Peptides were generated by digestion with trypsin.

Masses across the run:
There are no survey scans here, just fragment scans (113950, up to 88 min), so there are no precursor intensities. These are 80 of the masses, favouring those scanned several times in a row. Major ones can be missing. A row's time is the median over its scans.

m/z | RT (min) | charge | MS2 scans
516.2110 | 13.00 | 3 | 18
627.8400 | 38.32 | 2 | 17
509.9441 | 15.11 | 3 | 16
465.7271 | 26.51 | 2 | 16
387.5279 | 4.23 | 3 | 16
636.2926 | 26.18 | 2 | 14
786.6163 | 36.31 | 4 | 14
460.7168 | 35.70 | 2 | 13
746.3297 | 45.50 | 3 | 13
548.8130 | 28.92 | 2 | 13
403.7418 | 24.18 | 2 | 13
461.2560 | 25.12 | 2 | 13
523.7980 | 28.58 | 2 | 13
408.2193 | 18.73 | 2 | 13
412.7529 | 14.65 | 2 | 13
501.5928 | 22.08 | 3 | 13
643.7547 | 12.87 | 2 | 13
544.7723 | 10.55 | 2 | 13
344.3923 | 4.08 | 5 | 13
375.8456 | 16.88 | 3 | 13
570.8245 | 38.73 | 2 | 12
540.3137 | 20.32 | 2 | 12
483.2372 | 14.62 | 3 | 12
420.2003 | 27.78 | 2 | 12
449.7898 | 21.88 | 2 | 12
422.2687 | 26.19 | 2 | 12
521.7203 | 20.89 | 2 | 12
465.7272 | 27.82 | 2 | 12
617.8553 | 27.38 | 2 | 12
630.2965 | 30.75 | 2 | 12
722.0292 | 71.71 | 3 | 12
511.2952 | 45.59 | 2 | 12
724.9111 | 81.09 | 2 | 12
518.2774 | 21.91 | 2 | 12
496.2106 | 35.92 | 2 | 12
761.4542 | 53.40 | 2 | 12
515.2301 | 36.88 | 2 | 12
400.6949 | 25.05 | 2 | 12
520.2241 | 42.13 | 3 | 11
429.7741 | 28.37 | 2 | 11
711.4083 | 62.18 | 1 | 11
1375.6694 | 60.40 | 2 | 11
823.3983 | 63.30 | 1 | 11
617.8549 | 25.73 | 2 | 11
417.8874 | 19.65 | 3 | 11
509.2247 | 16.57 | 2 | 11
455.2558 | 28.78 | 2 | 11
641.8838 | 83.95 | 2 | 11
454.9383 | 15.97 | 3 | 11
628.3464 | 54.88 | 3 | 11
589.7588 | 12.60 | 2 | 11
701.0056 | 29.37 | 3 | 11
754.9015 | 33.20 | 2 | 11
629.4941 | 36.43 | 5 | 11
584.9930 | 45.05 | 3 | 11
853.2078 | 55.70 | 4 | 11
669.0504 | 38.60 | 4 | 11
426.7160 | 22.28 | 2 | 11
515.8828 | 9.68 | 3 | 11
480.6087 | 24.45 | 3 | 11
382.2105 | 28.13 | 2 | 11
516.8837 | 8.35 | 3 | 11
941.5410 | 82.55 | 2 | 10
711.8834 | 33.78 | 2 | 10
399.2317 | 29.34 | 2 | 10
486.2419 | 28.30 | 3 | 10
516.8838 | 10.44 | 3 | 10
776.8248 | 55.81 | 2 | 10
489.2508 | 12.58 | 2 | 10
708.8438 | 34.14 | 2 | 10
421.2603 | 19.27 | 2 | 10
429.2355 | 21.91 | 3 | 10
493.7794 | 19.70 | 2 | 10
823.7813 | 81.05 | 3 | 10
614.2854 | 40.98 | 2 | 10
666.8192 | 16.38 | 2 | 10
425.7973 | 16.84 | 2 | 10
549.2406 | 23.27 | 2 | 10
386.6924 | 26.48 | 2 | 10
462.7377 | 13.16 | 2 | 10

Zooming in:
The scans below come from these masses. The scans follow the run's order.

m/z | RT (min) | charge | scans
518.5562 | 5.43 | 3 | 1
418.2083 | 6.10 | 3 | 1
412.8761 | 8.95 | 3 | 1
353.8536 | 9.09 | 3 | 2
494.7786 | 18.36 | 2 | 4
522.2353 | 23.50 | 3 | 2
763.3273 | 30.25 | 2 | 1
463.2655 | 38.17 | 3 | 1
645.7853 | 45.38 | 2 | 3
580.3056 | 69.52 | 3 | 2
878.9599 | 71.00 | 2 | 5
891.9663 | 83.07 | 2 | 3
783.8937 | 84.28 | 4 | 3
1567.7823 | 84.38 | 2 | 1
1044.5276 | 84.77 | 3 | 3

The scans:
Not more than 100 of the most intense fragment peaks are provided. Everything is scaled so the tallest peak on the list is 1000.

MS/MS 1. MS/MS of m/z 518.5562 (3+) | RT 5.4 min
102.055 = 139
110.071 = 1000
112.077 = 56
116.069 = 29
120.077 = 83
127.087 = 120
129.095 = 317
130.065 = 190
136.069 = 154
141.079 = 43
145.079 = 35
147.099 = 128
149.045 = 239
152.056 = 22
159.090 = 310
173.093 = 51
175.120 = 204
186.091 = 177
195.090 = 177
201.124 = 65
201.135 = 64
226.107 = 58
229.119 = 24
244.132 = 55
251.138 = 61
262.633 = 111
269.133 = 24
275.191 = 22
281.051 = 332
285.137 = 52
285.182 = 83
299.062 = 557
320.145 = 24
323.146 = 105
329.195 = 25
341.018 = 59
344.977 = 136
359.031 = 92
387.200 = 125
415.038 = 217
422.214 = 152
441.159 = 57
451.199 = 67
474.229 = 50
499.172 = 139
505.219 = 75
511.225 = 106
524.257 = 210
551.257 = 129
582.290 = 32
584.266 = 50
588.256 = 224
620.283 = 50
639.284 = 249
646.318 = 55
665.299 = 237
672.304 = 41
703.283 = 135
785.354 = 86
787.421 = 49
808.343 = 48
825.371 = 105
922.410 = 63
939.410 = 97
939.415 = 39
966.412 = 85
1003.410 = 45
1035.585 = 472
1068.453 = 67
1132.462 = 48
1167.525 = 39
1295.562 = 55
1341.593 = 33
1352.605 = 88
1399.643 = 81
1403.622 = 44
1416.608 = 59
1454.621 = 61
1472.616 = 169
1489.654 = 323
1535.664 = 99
Best hit: HGQVENWDHM[Oxidation]ER
Probability: 99%
Assigned peaks: imm. E 102.055, imm. H 110.071, imm. W 159.090, y1 175.120, b2 195.090, y3 2+ 226.107, b3 323.146, y3-CH4SO 387.200, b4 422.214, y3 451.199, y4-CH4SO 524.257, b5 551.257, y4 588.256, y5-CH4SO 639.284, b6 665.299, y5 703.283, y6-CH4SO 825.371, y7-CH4SO 939.410, b8 966.412, y7 1003.410, y8-CH4SO 1068.453, y8 1132.462, y9-CH4SO 1167.525, y10-H2O 1341.593, y11-CH4SO 1352.605, y11 1416.608

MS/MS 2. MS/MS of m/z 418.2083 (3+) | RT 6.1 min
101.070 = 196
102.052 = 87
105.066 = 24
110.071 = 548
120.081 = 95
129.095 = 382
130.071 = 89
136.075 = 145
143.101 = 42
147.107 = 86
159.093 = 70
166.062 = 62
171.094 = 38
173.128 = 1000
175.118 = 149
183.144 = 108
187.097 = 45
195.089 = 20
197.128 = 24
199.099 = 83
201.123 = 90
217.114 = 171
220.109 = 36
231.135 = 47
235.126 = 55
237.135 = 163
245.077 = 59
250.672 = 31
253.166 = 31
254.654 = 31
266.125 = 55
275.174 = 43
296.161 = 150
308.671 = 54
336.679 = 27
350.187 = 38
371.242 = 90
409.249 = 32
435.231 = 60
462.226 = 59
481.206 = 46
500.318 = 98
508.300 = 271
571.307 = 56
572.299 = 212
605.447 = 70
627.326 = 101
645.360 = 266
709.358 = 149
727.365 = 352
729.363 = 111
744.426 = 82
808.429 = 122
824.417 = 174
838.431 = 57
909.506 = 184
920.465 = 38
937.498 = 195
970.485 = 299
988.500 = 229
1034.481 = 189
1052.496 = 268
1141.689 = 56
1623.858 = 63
Best hit: SIEDVHHLM[Oxidation]R
Probability: 99%
Assigned peaks: imm. H 110.071, a2 173.128, y1 175.118, b2 201.123, y3-CH4SO 371.242, y3 435.231, y7 2+ 462.226, EDVH internal 481.206, y4-CH4SO 508.300, y4 572.299, y5-CH4SO 645.360, y5 709.358, y6-CH4SO 744.426, y6 808.429, y8-CH4SO 988.500, y8-H2O 1034.481, y8 1052.496

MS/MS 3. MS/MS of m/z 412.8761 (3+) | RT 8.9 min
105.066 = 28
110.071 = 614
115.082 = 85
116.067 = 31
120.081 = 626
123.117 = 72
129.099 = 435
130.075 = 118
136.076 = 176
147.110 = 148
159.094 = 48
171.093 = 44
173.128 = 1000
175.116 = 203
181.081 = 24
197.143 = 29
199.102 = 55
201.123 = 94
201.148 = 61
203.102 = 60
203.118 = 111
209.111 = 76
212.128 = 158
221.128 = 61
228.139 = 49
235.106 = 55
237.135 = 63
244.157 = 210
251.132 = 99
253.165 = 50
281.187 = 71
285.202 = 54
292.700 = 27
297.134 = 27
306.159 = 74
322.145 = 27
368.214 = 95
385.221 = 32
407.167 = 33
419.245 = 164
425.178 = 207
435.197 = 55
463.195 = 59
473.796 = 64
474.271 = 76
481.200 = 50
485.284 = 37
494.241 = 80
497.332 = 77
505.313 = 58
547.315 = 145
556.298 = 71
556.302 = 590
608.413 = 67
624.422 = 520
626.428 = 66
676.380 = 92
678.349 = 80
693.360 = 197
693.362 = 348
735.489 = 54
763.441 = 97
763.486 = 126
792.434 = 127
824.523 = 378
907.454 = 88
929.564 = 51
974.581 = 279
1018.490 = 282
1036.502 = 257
Relative to scan 2, this peptide measures about 16.00 Da lighter. The peaks in common include that scan's b2 and y1. Shifted by that mass: scan 2's y3 to 419.245, y4 to 556.302, y5 to 693.362, y6 to 792.434, y8 to 1036.502.
Best hit: SIEDVHHLMR
Probability: 99%
Assigned peaks: imm. H 110.071, a2 173.128, y1 175.116, b2 201.123, y2 306.159, y3 419.245, EDVH internal 481.200, y4 556.302, y5 693.362, y6 792.434, y7 907.454, y8-H2O 1018.490, y8 1036.502

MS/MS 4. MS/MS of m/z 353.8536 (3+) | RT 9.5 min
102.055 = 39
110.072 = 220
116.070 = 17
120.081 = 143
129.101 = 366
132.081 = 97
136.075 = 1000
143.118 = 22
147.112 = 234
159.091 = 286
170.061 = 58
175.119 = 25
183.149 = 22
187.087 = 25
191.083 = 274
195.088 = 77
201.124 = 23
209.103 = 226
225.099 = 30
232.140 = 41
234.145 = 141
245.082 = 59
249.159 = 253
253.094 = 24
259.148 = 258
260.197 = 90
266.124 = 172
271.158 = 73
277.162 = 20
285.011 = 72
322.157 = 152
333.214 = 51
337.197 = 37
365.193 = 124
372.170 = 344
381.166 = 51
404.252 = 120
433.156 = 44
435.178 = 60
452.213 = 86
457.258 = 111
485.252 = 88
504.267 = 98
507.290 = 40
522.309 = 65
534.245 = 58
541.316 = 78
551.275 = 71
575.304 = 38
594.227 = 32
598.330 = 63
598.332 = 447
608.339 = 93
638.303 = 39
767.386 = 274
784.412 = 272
Best hit: AHYLADELK
Probability: 98%
Assigned peaks: imm. E 102.055, imm. H 110.072, imm. Y 136.075, y1 147.112, b2 209.103, y2 260.197, b3 372.170, a4 457.258, b4 485.252, y4 504.267, y5 575.304

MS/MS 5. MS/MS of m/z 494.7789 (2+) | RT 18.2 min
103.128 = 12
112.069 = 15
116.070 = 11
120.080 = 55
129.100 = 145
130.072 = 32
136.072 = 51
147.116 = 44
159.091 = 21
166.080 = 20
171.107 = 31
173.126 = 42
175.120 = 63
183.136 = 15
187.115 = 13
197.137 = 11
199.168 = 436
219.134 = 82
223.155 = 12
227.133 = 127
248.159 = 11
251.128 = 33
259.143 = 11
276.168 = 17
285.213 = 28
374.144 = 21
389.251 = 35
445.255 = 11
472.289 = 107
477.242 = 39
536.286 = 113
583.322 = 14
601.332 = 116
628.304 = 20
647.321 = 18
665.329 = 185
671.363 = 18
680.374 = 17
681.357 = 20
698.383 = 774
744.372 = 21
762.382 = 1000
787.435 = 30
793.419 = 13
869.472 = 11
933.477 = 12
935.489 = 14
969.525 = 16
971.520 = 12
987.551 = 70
Best hit: LIPEM[Oxidation]LTR
Probability: 99%
Assigned peaks: y1 175.120, y2-NH3 259.143, y2 276.168, y3 389.251, y4-CH4SO 472.289, y4 536.286, y5-CH4SO 601.332, y5-H2O 647.321, y5 665.329, y6-CH4SO 698.383, y6-H2O 744.372, y6 762.382

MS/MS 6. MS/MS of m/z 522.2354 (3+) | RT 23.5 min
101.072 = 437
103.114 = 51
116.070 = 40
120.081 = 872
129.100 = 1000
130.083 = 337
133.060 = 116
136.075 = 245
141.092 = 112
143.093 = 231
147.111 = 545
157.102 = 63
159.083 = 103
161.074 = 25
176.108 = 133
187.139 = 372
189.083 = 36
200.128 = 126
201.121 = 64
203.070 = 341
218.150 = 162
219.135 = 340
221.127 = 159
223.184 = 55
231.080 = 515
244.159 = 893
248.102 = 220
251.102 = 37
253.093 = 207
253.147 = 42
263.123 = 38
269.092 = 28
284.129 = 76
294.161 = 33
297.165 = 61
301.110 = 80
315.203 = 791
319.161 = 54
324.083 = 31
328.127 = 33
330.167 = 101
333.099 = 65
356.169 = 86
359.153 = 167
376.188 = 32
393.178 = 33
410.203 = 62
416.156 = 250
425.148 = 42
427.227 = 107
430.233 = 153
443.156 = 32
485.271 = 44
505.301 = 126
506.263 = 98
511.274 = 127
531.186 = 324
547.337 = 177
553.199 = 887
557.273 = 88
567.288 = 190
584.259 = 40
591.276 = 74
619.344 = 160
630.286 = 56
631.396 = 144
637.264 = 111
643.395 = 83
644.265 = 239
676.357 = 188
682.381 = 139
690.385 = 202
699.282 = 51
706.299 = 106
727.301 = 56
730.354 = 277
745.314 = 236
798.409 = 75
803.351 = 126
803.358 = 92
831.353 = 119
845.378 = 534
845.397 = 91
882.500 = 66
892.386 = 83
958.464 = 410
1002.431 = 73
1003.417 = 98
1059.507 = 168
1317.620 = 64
Best hit: DDQFTLDYHDPAK
Probability: 99%
Assigned peaks: imm. Q 101.072, imm. F 120.081, imm. Y 136.075, y1 147.111, y2-NH3 201.121, a2 203.070, y2 218.150, y3 315.203, TLD internal 330.167, DYH internal 416.156, y4 430.233, DYHD internal 531.186, y5 567.288, y6 730.354, y7 845.378, y8 958.464, y9 1059.507, y11-NH3 1317.620

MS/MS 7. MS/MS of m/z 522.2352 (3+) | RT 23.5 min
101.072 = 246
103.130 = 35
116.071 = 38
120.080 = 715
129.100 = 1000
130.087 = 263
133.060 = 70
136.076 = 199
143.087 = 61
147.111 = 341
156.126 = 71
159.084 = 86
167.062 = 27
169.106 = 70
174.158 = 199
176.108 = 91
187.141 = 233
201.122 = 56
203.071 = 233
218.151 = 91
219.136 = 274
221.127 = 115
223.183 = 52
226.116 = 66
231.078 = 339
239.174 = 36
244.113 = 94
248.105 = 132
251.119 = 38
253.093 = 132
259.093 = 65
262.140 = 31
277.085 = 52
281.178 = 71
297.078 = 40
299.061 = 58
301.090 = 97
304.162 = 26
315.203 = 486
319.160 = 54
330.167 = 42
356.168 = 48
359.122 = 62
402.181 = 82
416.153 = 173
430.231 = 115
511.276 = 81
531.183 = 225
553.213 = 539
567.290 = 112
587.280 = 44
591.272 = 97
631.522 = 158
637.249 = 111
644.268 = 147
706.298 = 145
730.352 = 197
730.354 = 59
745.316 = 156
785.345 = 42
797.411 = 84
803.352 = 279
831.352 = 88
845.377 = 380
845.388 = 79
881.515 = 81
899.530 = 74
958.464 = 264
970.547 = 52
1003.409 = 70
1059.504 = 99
Same precursor as scan 6 and at about the same time. Recurring here: scan 6's y2, y3, y4, y5, y6, y7, y8 and y9.
Best hit: DDQFTLDYHDPAK
Probability: 99%
Assigned peaks: imm. Q 101.072, imm. F 120.080, y1-NH3 130.087, imm. Y 136.076, y1 147.111, y2-NH3 201.122, y2 218.151, y3 315.203, TLD internal 330.167, b3 359.122, y4 430.231, DYHD internal 531.183, y5 567.290, y6 730.352, y7 845.377, y8 958.464, y9 1059.504

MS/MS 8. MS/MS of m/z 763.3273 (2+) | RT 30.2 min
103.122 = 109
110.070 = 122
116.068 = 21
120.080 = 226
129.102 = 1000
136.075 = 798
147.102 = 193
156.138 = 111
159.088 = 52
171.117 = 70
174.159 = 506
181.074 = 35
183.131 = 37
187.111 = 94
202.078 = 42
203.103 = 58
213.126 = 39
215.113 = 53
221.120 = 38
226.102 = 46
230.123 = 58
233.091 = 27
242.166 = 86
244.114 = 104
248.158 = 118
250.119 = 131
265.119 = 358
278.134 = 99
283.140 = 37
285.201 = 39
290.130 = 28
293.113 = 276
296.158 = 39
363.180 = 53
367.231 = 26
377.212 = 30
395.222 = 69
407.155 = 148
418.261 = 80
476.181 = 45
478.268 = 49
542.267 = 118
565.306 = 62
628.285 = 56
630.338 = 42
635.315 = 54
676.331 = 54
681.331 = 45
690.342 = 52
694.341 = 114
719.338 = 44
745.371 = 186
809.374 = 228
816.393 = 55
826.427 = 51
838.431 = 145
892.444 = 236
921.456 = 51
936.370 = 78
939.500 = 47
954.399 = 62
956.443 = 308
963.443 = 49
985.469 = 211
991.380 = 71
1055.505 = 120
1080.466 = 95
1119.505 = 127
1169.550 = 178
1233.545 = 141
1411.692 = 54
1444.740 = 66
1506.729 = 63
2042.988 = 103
Best hit: YENYFDEM[Oxidation]GLTK
Probability: 99%
Assigned peaks: imm. F 120.080, y1-H2O 129.102, imm. Y 136.075, y2 248.158, a2 265.119, b2 293.113, b3 407.155, y4 418.261, y5 565.306, y6-H2O 676.331, y6 694.341, y7-CH4SO 745.371, y7 809.374, y8-CH4SO 892.444, y8 956.443, y9-CH4SO 1055.505, y9 1119.505, y10-CH4SO 1169.550, y10 1233.545

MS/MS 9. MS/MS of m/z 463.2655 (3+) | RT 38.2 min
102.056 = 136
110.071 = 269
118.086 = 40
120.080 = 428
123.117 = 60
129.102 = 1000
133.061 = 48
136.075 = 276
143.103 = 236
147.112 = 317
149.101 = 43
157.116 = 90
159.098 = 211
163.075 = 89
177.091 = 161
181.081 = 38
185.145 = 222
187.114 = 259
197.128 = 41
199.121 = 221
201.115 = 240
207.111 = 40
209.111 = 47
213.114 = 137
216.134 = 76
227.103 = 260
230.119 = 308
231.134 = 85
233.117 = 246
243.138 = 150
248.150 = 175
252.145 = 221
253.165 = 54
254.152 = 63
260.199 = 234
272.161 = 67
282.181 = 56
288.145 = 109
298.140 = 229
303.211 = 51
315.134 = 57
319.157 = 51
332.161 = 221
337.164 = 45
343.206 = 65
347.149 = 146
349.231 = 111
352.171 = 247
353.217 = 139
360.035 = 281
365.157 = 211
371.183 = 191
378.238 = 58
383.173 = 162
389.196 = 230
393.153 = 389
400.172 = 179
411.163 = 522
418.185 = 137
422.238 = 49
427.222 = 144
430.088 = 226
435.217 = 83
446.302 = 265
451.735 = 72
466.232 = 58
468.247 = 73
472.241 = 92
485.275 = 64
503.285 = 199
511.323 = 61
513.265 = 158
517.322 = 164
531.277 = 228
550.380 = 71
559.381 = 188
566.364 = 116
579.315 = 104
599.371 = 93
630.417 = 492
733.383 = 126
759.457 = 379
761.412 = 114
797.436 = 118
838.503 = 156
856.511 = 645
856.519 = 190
Best hit: SKDSIPEALSVLK at M+1
Probability: 99%
Assigned peaks: imm. E 102.056, y1-H2O 129.102, y1 147.112, b2 216.134, ALS-H2O internal 254.152, y2 260.199, ALS internal 272.161, PEA internal 298.140, b4 418.185, y4 446.302, a5 503.285, b5-H2O 513.265, b5 531.277, y5 559.381, y6 630.417, y7 759.457, y8-H2O 838.503, y8 856.511

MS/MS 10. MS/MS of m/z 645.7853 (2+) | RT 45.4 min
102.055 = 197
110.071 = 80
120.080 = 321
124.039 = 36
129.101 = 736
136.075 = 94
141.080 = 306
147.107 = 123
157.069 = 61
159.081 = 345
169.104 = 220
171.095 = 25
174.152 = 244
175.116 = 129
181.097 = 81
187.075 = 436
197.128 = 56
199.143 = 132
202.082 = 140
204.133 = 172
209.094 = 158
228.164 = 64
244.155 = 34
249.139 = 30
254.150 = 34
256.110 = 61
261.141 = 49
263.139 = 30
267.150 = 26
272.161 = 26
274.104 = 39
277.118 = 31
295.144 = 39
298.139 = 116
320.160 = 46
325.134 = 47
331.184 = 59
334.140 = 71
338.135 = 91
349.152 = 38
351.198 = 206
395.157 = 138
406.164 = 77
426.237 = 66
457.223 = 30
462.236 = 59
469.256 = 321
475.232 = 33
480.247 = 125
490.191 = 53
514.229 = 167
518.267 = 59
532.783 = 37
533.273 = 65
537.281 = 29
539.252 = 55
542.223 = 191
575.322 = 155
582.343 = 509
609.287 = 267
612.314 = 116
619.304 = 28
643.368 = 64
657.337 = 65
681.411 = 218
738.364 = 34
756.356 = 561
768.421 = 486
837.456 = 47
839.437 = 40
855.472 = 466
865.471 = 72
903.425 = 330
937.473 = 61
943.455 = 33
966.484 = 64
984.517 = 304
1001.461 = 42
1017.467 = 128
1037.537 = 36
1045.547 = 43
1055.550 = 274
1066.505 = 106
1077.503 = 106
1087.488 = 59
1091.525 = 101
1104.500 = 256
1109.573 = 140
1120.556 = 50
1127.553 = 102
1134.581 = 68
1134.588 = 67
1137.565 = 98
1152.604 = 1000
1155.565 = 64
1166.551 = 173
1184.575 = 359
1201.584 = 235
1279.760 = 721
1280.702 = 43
Best hit: GESNFFEEFGK
Probability: 99%
Assigned peaks: imm. E 102.055, imm. F 120.080, y1-H2O 129.101, y2 204.133, b3 274.104, y3 351.198, y4-H2O 462.236, y4 480.247, y5 609.287, y6 756.356, y7 903.425, y8 1017.467, y9 1104.500

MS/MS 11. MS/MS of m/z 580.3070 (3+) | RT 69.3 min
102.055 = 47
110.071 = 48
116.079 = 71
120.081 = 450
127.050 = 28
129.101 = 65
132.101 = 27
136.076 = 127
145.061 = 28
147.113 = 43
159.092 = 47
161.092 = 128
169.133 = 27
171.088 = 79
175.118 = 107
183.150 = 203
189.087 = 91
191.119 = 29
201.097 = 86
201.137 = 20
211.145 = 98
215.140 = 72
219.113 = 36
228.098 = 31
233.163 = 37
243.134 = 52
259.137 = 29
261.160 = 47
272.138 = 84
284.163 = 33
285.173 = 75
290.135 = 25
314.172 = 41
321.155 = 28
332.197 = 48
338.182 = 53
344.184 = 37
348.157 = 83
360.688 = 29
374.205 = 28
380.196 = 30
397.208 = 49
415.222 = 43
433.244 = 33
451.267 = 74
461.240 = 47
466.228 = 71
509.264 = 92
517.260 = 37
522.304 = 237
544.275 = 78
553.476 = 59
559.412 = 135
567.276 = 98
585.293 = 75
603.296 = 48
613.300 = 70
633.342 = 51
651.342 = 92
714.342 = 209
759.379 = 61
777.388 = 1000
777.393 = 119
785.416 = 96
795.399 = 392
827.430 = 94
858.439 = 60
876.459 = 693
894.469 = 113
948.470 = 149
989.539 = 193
Best hit: unassigned

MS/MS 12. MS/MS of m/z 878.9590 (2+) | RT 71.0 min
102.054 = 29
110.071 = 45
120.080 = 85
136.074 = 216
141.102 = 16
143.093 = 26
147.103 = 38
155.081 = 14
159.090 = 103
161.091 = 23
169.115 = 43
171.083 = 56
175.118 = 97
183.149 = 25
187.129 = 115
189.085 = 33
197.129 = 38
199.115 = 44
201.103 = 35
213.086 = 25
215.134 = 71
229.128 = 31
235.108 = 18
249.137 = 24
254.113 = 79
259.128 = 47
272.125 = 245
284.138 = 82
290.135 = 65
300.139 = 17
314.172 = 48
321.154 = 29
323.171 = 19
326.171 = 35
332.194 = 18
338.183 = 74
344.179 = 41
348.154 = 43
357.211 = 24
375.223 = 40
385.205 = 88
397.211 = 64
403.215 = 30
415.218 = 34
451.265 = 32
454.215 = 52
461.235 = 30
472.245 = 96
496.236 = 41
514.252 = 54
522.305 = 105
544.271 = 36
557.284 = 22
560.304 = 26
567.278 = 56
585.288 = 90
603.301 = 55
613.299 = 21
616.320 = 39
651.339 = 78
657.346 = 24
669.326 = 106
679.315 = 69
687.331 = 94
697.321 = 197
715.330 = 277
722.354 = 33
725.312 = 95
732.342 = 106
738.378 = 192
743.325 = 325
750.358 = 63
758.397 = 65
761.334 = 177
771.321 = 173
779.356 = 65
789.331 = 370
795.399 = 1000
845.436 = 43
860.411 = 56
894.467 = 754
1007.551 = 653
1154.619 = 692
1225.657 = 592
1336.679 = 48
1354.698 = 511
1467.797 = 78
Best hit: TSTIEAFLVGSEALYR
Probability: 99%
Assigned peaks: imm. E 102.054, imm. F 120.080, imm. Y 136.074, a2 161.091, y1 175.118, b2 189.085, b3-H2O 272.125, b3 290.135, IEA internal 314.172, y2-NH3 321.154, TIE-H2O internal 326.171, AFL internal 332.194, y2 338.183, TIE internal 344.179, EAF internal 348.154, LVGS internal 357.211, a4 375.223, b4-H2O 385.205, b4 403.215, TIEA internal 415.218, y3 451.265, IEAF internal 461.235, b5-H2O 514.252, y4 522.305, b6-H2O 585.288, b6 603.301, y5 651.339, y6 738.378, b7 750.358, y7 795.399, b8-H2O 845.436, y8 894.467, y9 1007.551, y10 1154.619, y11 1225.657, y12-H2O 1336.679, y12 1354.698, y13 1467.797

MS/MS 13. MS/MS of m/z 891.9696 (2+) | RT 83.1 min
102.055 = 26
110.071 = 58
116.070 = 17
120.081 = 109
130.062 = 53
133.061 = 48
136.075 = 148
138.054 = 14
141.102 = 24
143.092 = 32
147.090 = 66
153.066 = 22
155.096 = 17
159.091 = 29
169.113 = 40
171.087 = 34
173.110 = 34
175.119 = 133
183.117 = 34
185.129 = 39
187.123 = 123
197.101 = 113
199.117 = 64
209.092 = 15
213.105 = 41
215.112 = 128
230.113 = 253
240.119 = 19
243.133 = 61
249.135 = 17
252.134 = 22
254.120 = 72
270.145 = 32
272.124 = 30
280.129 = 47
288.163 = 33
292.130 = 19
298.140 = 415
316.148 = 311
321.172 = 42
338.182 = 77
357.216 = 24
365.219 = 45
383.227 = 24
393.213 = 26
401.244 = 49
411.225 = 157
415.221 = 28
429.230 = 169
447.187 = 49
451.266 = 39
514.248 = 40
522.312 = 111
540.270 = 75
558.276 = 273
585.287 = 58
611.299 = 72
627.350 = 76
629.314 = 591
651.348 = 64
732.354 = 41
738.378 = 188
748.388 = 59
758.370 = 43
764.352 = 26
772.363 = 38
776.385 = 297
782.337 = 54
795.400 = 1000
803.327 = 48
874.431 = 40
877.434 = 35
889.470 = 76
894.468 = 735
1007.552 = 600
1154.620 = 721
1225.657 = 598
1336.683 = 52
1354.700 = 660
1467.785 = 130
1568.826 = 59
Against scan 12, the neutral mass is about 26.02 Da heavier. Recurring here: scan 12's y6, y7, y8, y9, y10, y11, y12 and y13. Moved by the same mass: that scan's b3 to 316.148, b4 to 429.230, b6 to 629.314, b7 to 776.385.
Best hit: [Delta:H(2)C(2)]-TSTIEAFLVGSEALYR
Probability: 85%
Competing matches: other (prob. 15%)
Assigned peaks: imm. E 102.055, imm. F 120.081, imm. Y 136.075, y1 175.119, AL internal 185.129, IE internal 243.133, b3-H2O 298.140, b3 316.148, y2 338.182, LVGS internal 357.216, b4-H2O 411.225, TIEA internal 415.221, b4 429.230, y3 451.266, b5-H2O 540.270, b5 558.276, b6-H2O 611.299, b6 629.314, y5 651.348, y6 738.378, a7 748.388, b7-H2O 758.370, b7 776.385, y7 795.400, y8-NH3 877.434, b8 889.470, y8 894.468, y9 1007.552, y10 1154.620, y11 1225.657, y12-H2O 1336.683, y12 1354.700, y13 1467.785, y14 1568.826

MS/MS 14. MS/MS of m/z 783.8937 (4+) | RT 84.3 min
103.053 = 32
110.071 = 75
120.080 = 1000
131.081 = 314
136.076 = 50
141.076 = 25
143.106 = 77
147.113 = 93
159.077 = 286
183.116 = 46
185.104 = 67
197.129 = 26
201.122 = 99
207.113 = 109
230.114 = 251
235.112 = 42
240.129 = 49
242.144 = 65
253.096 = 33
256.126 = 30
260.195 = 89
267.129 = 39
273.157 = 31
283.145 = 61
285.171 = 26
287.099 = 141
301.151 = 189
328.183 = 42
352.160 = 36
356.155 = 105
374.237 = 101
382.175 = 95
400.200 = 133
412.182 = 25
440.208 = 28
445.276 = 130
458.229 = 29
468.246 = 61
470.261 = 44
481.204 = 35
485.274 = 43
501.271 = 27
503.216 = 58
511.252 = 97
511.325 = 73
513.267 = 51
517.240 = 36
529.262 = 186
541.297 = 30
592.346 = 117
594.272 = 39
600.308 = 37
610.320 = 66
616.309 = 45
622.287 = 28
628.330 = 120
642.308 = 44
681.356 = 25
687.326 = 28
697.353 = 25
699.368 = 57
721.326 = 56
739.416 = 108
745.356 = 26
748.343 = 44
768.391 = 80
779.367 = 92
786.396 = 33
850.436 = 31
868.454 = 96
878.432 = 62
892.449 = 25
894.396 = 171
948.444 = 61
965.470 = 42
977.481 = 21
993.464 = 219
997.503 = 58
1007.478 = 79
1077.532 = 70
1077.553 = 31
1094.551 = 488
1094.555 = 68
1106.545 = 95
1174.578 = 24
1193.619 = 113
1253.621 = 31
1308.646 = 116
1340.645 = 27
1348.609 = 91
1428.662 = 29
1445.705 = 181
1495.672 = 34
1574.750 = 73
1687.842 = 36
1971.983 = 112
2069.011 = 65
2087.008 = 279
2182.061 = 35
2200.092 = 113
Best hit: SAAAVEVASFLN[Deamidated]GNIIEHDVPEEFFANLK
Probability: 95%
Assigned peaks: imm. H 110.071, imm. F 120.080, a2 131.081, y1 147.113, b2 159.077, VP internal 197.129, b3 230.114, y2 260.195, a4 273.157, N[Deamidated]GN internal 287.099, b4 301.151, HDV internal 352.160, y3 374.237, y4 445.276, NIIE internal 470.261, EHDV internal 481.204, a6 501.271, PEEF internal 503.216, b6-H2O 511.252, b6 529.262, y5 592.346, b7-H2O 610.320, b7 628.330, b8-H2O 681.356, b8 699.368, y6 739.416, b9-H2O 768.391, y13-NH3 2+ 779.367, b9 786.396, y7 868.454, y15-NH3 2+ 892.449, y17-H2O 2+ 977.481, y8 997.503, y9-NH3 1077.532, y9 1094.551, y10 1193.619, y11 1308.646, y13 1574.750, b17 1687.842, y17 1971.983, y18-H2O 2069.011, y18 2087.008, y19 2200.092

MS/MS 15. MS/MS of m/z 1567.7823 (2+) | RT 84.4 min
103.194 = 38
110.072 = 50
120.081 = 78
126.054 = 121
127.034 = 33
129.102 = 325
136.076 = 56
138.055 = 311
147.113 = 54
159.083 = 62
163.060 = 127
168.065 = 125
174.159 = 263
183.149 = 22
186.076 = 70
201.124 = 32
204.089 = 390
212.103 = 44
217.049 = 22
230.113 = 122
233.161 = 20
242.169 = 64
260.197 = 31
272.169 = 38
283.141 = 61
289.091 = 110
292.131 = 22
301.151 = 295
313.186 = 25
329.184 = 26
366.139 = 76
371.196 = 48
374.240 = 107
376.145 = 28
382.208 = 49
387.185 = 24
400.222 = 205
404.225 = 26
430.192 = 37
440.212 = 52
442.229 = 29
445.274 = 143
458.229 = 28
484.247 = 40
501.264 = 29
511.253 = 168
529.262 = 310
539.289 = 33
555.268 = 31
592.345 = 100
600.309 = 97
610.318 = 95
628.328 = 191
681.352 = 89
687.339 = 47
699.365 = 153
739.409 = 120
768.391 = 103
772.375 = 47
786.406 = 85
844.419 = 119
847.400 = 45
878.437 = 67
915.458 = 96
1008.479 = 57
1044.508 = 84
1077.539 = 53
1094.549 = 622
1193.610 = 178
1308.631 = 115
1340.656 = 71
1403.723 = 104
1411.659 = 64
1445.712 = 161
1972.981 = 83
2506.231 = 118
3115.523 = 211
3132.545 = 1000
Best hit: SAAAVEVASFLNGN[Deamidated]IIEHDVPEEFFANLK at M+2
Probability: 50%
Competing matches: SAAAVEVASFLN[Deamidated]GNIIEHDVPEEFFANLK at M+2 (prob. 40%)
Assigned peaks (top candidate): imm. H 110.072, imm. F 120.081, y1-H2O 129.102, y1 147.113, b3-H2O 212.103, b3 230.113, y2 260.197, b4-H2O 283.141, b4 301.151, AAAV internal 313.186, y3 374.240, b5-H2O 382.208, EVAS internal 387.185, b5 400.222, y4 445.274, a6 501.264, b6-H2O 511.253, b6 529.262, y5 592.345, b7-H2O 610.318, b7 628.328, b8-H2O 681.352, b8 699.365, y6 739.409, b9-H2O 768.391, b9 786.406, y14 2+ 844.419, b10-H2O 915.458, y9-NH3 1077.539, y9 1094.549, y10 1193.610, y11 1308.631, b15 1445.712, y17 1972.981, p 3132.545

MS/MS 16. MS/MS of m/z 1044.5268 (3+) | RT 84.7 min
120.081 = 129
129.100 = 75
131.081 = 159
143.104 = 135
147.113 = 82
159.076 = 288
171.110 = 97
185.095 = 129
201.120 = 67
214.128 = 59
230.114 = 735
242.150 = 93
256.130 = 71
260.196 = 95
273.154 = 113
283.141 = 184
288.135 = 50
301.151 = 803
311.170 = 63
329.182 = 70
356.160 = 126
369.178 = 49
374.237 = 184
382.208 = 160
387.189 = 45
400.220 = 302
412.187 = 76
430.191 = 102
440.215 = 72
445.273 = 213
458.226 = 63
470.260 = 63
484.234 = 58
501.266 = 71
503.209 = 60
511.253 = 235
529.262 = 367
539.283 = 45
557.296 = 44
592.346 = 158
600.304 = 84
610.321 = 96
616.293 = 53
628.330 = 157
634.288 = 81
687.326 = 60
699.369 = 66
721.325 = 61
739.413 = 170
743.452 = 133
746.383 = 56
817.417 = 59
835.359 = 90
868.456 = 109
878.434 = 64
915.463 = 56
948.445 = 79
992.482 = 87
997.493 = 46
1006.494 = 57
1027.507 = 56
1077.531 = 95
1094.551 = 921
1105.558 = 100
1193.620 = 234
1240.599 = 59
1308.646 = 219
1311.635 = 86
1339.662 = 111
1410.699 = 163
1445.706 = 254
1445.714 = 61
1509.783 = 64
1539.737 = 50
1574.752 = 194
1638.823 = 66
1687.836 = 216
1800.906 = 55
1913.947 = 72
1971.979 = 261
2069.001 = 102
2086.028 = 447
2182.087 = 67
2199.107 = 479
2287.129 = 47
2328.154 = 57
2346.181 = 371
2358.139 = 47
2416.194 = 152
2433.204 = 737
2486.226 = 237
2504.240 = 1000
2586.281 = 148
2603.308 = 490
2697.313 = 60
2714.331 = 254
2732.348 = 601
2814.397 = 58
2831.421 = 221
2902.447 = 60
Relative to scan 14, the neutral mass is about 0.99 Da lighter. Shared peaks include that scan's y6, y7, y8, y9, y10, y11, y13 and y17. Shifted by that mass: scan 14's y18 to 2086.028, y19 to 2199.107.
Best hit: SAAAVEVASFLNGNIIEHDVPEEFFANLK
Probability: 99%
Assigned peaks: imm. F 120.081, a2 131.081, y1 147.113, b2 159.076, b3 230.114, AAV internal 242.150, y2 260.196, a4 273.154, b4-H2O 283.141, b4 301.151, y3 374.237, b5-H2O 382.208, EVAS internal 387.189, b5 400.220, y4 445.273, NIIE internal 470.260, a6 501.266, PEEF internal 503.209, b6-H2O 511.253, b6 529.262, y5 592.346, b7-H2O 610.321, b7 628.330, b8 699.369, y6 739.413, y7 868.456, b10-H2O 915.463, y8 997.493, y9-NH3 1077.531, y9 1094.551, y10 1193.620, y11 1308.646, y12 1445.706, y13 1574.752, y14 1687.836, y15 1800.906, y17 1971.979, y18-NH3 2069.001, y18 2086.028, y19-NH3 2182.087, y19 2199.107, y20-H2O 2328.154, y20 2346.181, y21-NH3 2416.194, y21 2433.204, y22-H2O 2486.226, y22 2504.240, y23-NH3 2586.281, y23 2603.308, y24-H2O 2714.331, y24 2732.348, y25-NH3 2814.397, y25 2831.421, y26 2902.447

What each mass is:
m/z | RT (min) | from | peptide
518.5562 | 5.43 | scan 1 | HGQVENWDHM[Oxidation]ER
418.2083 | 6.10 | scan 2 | SIEDVHHLM[Oxidation]R
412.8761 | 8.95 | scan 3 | SIEDVHHLMR
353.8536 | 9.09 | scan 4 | AHYLADELK
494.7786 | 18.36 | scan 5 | LIPEM[Oxidation]LTR
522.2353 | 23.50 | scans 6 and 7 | DDQFTLDYHDPAK
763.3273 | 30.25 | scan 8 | YENYFDEM[Oxidation]GLTK
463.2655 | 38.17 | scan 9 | SKDSIPEALSVLK at M+1
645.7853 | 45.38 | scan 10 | GESNFFEEFGK
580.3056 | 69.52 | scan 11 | unknown
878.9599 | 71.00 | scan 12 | TSTIEAFLVGSEALYR
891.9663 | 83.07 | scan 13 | [Delta:H(2)C(2)]-TSTIEAFLVGSEALYR
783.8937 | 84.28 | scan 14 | SAAAVEVASFLN[Deamidated]GNIIEHDVPEEFFANLK
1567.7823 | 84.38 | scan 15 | SAAAVEVASFLNGN[Deamidated]IIEHDVPEEFFANLK at M+2 (uncertain)
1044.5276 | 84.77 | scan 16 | SAAAVEVASFLNGNIIEHDVPEEFFANLK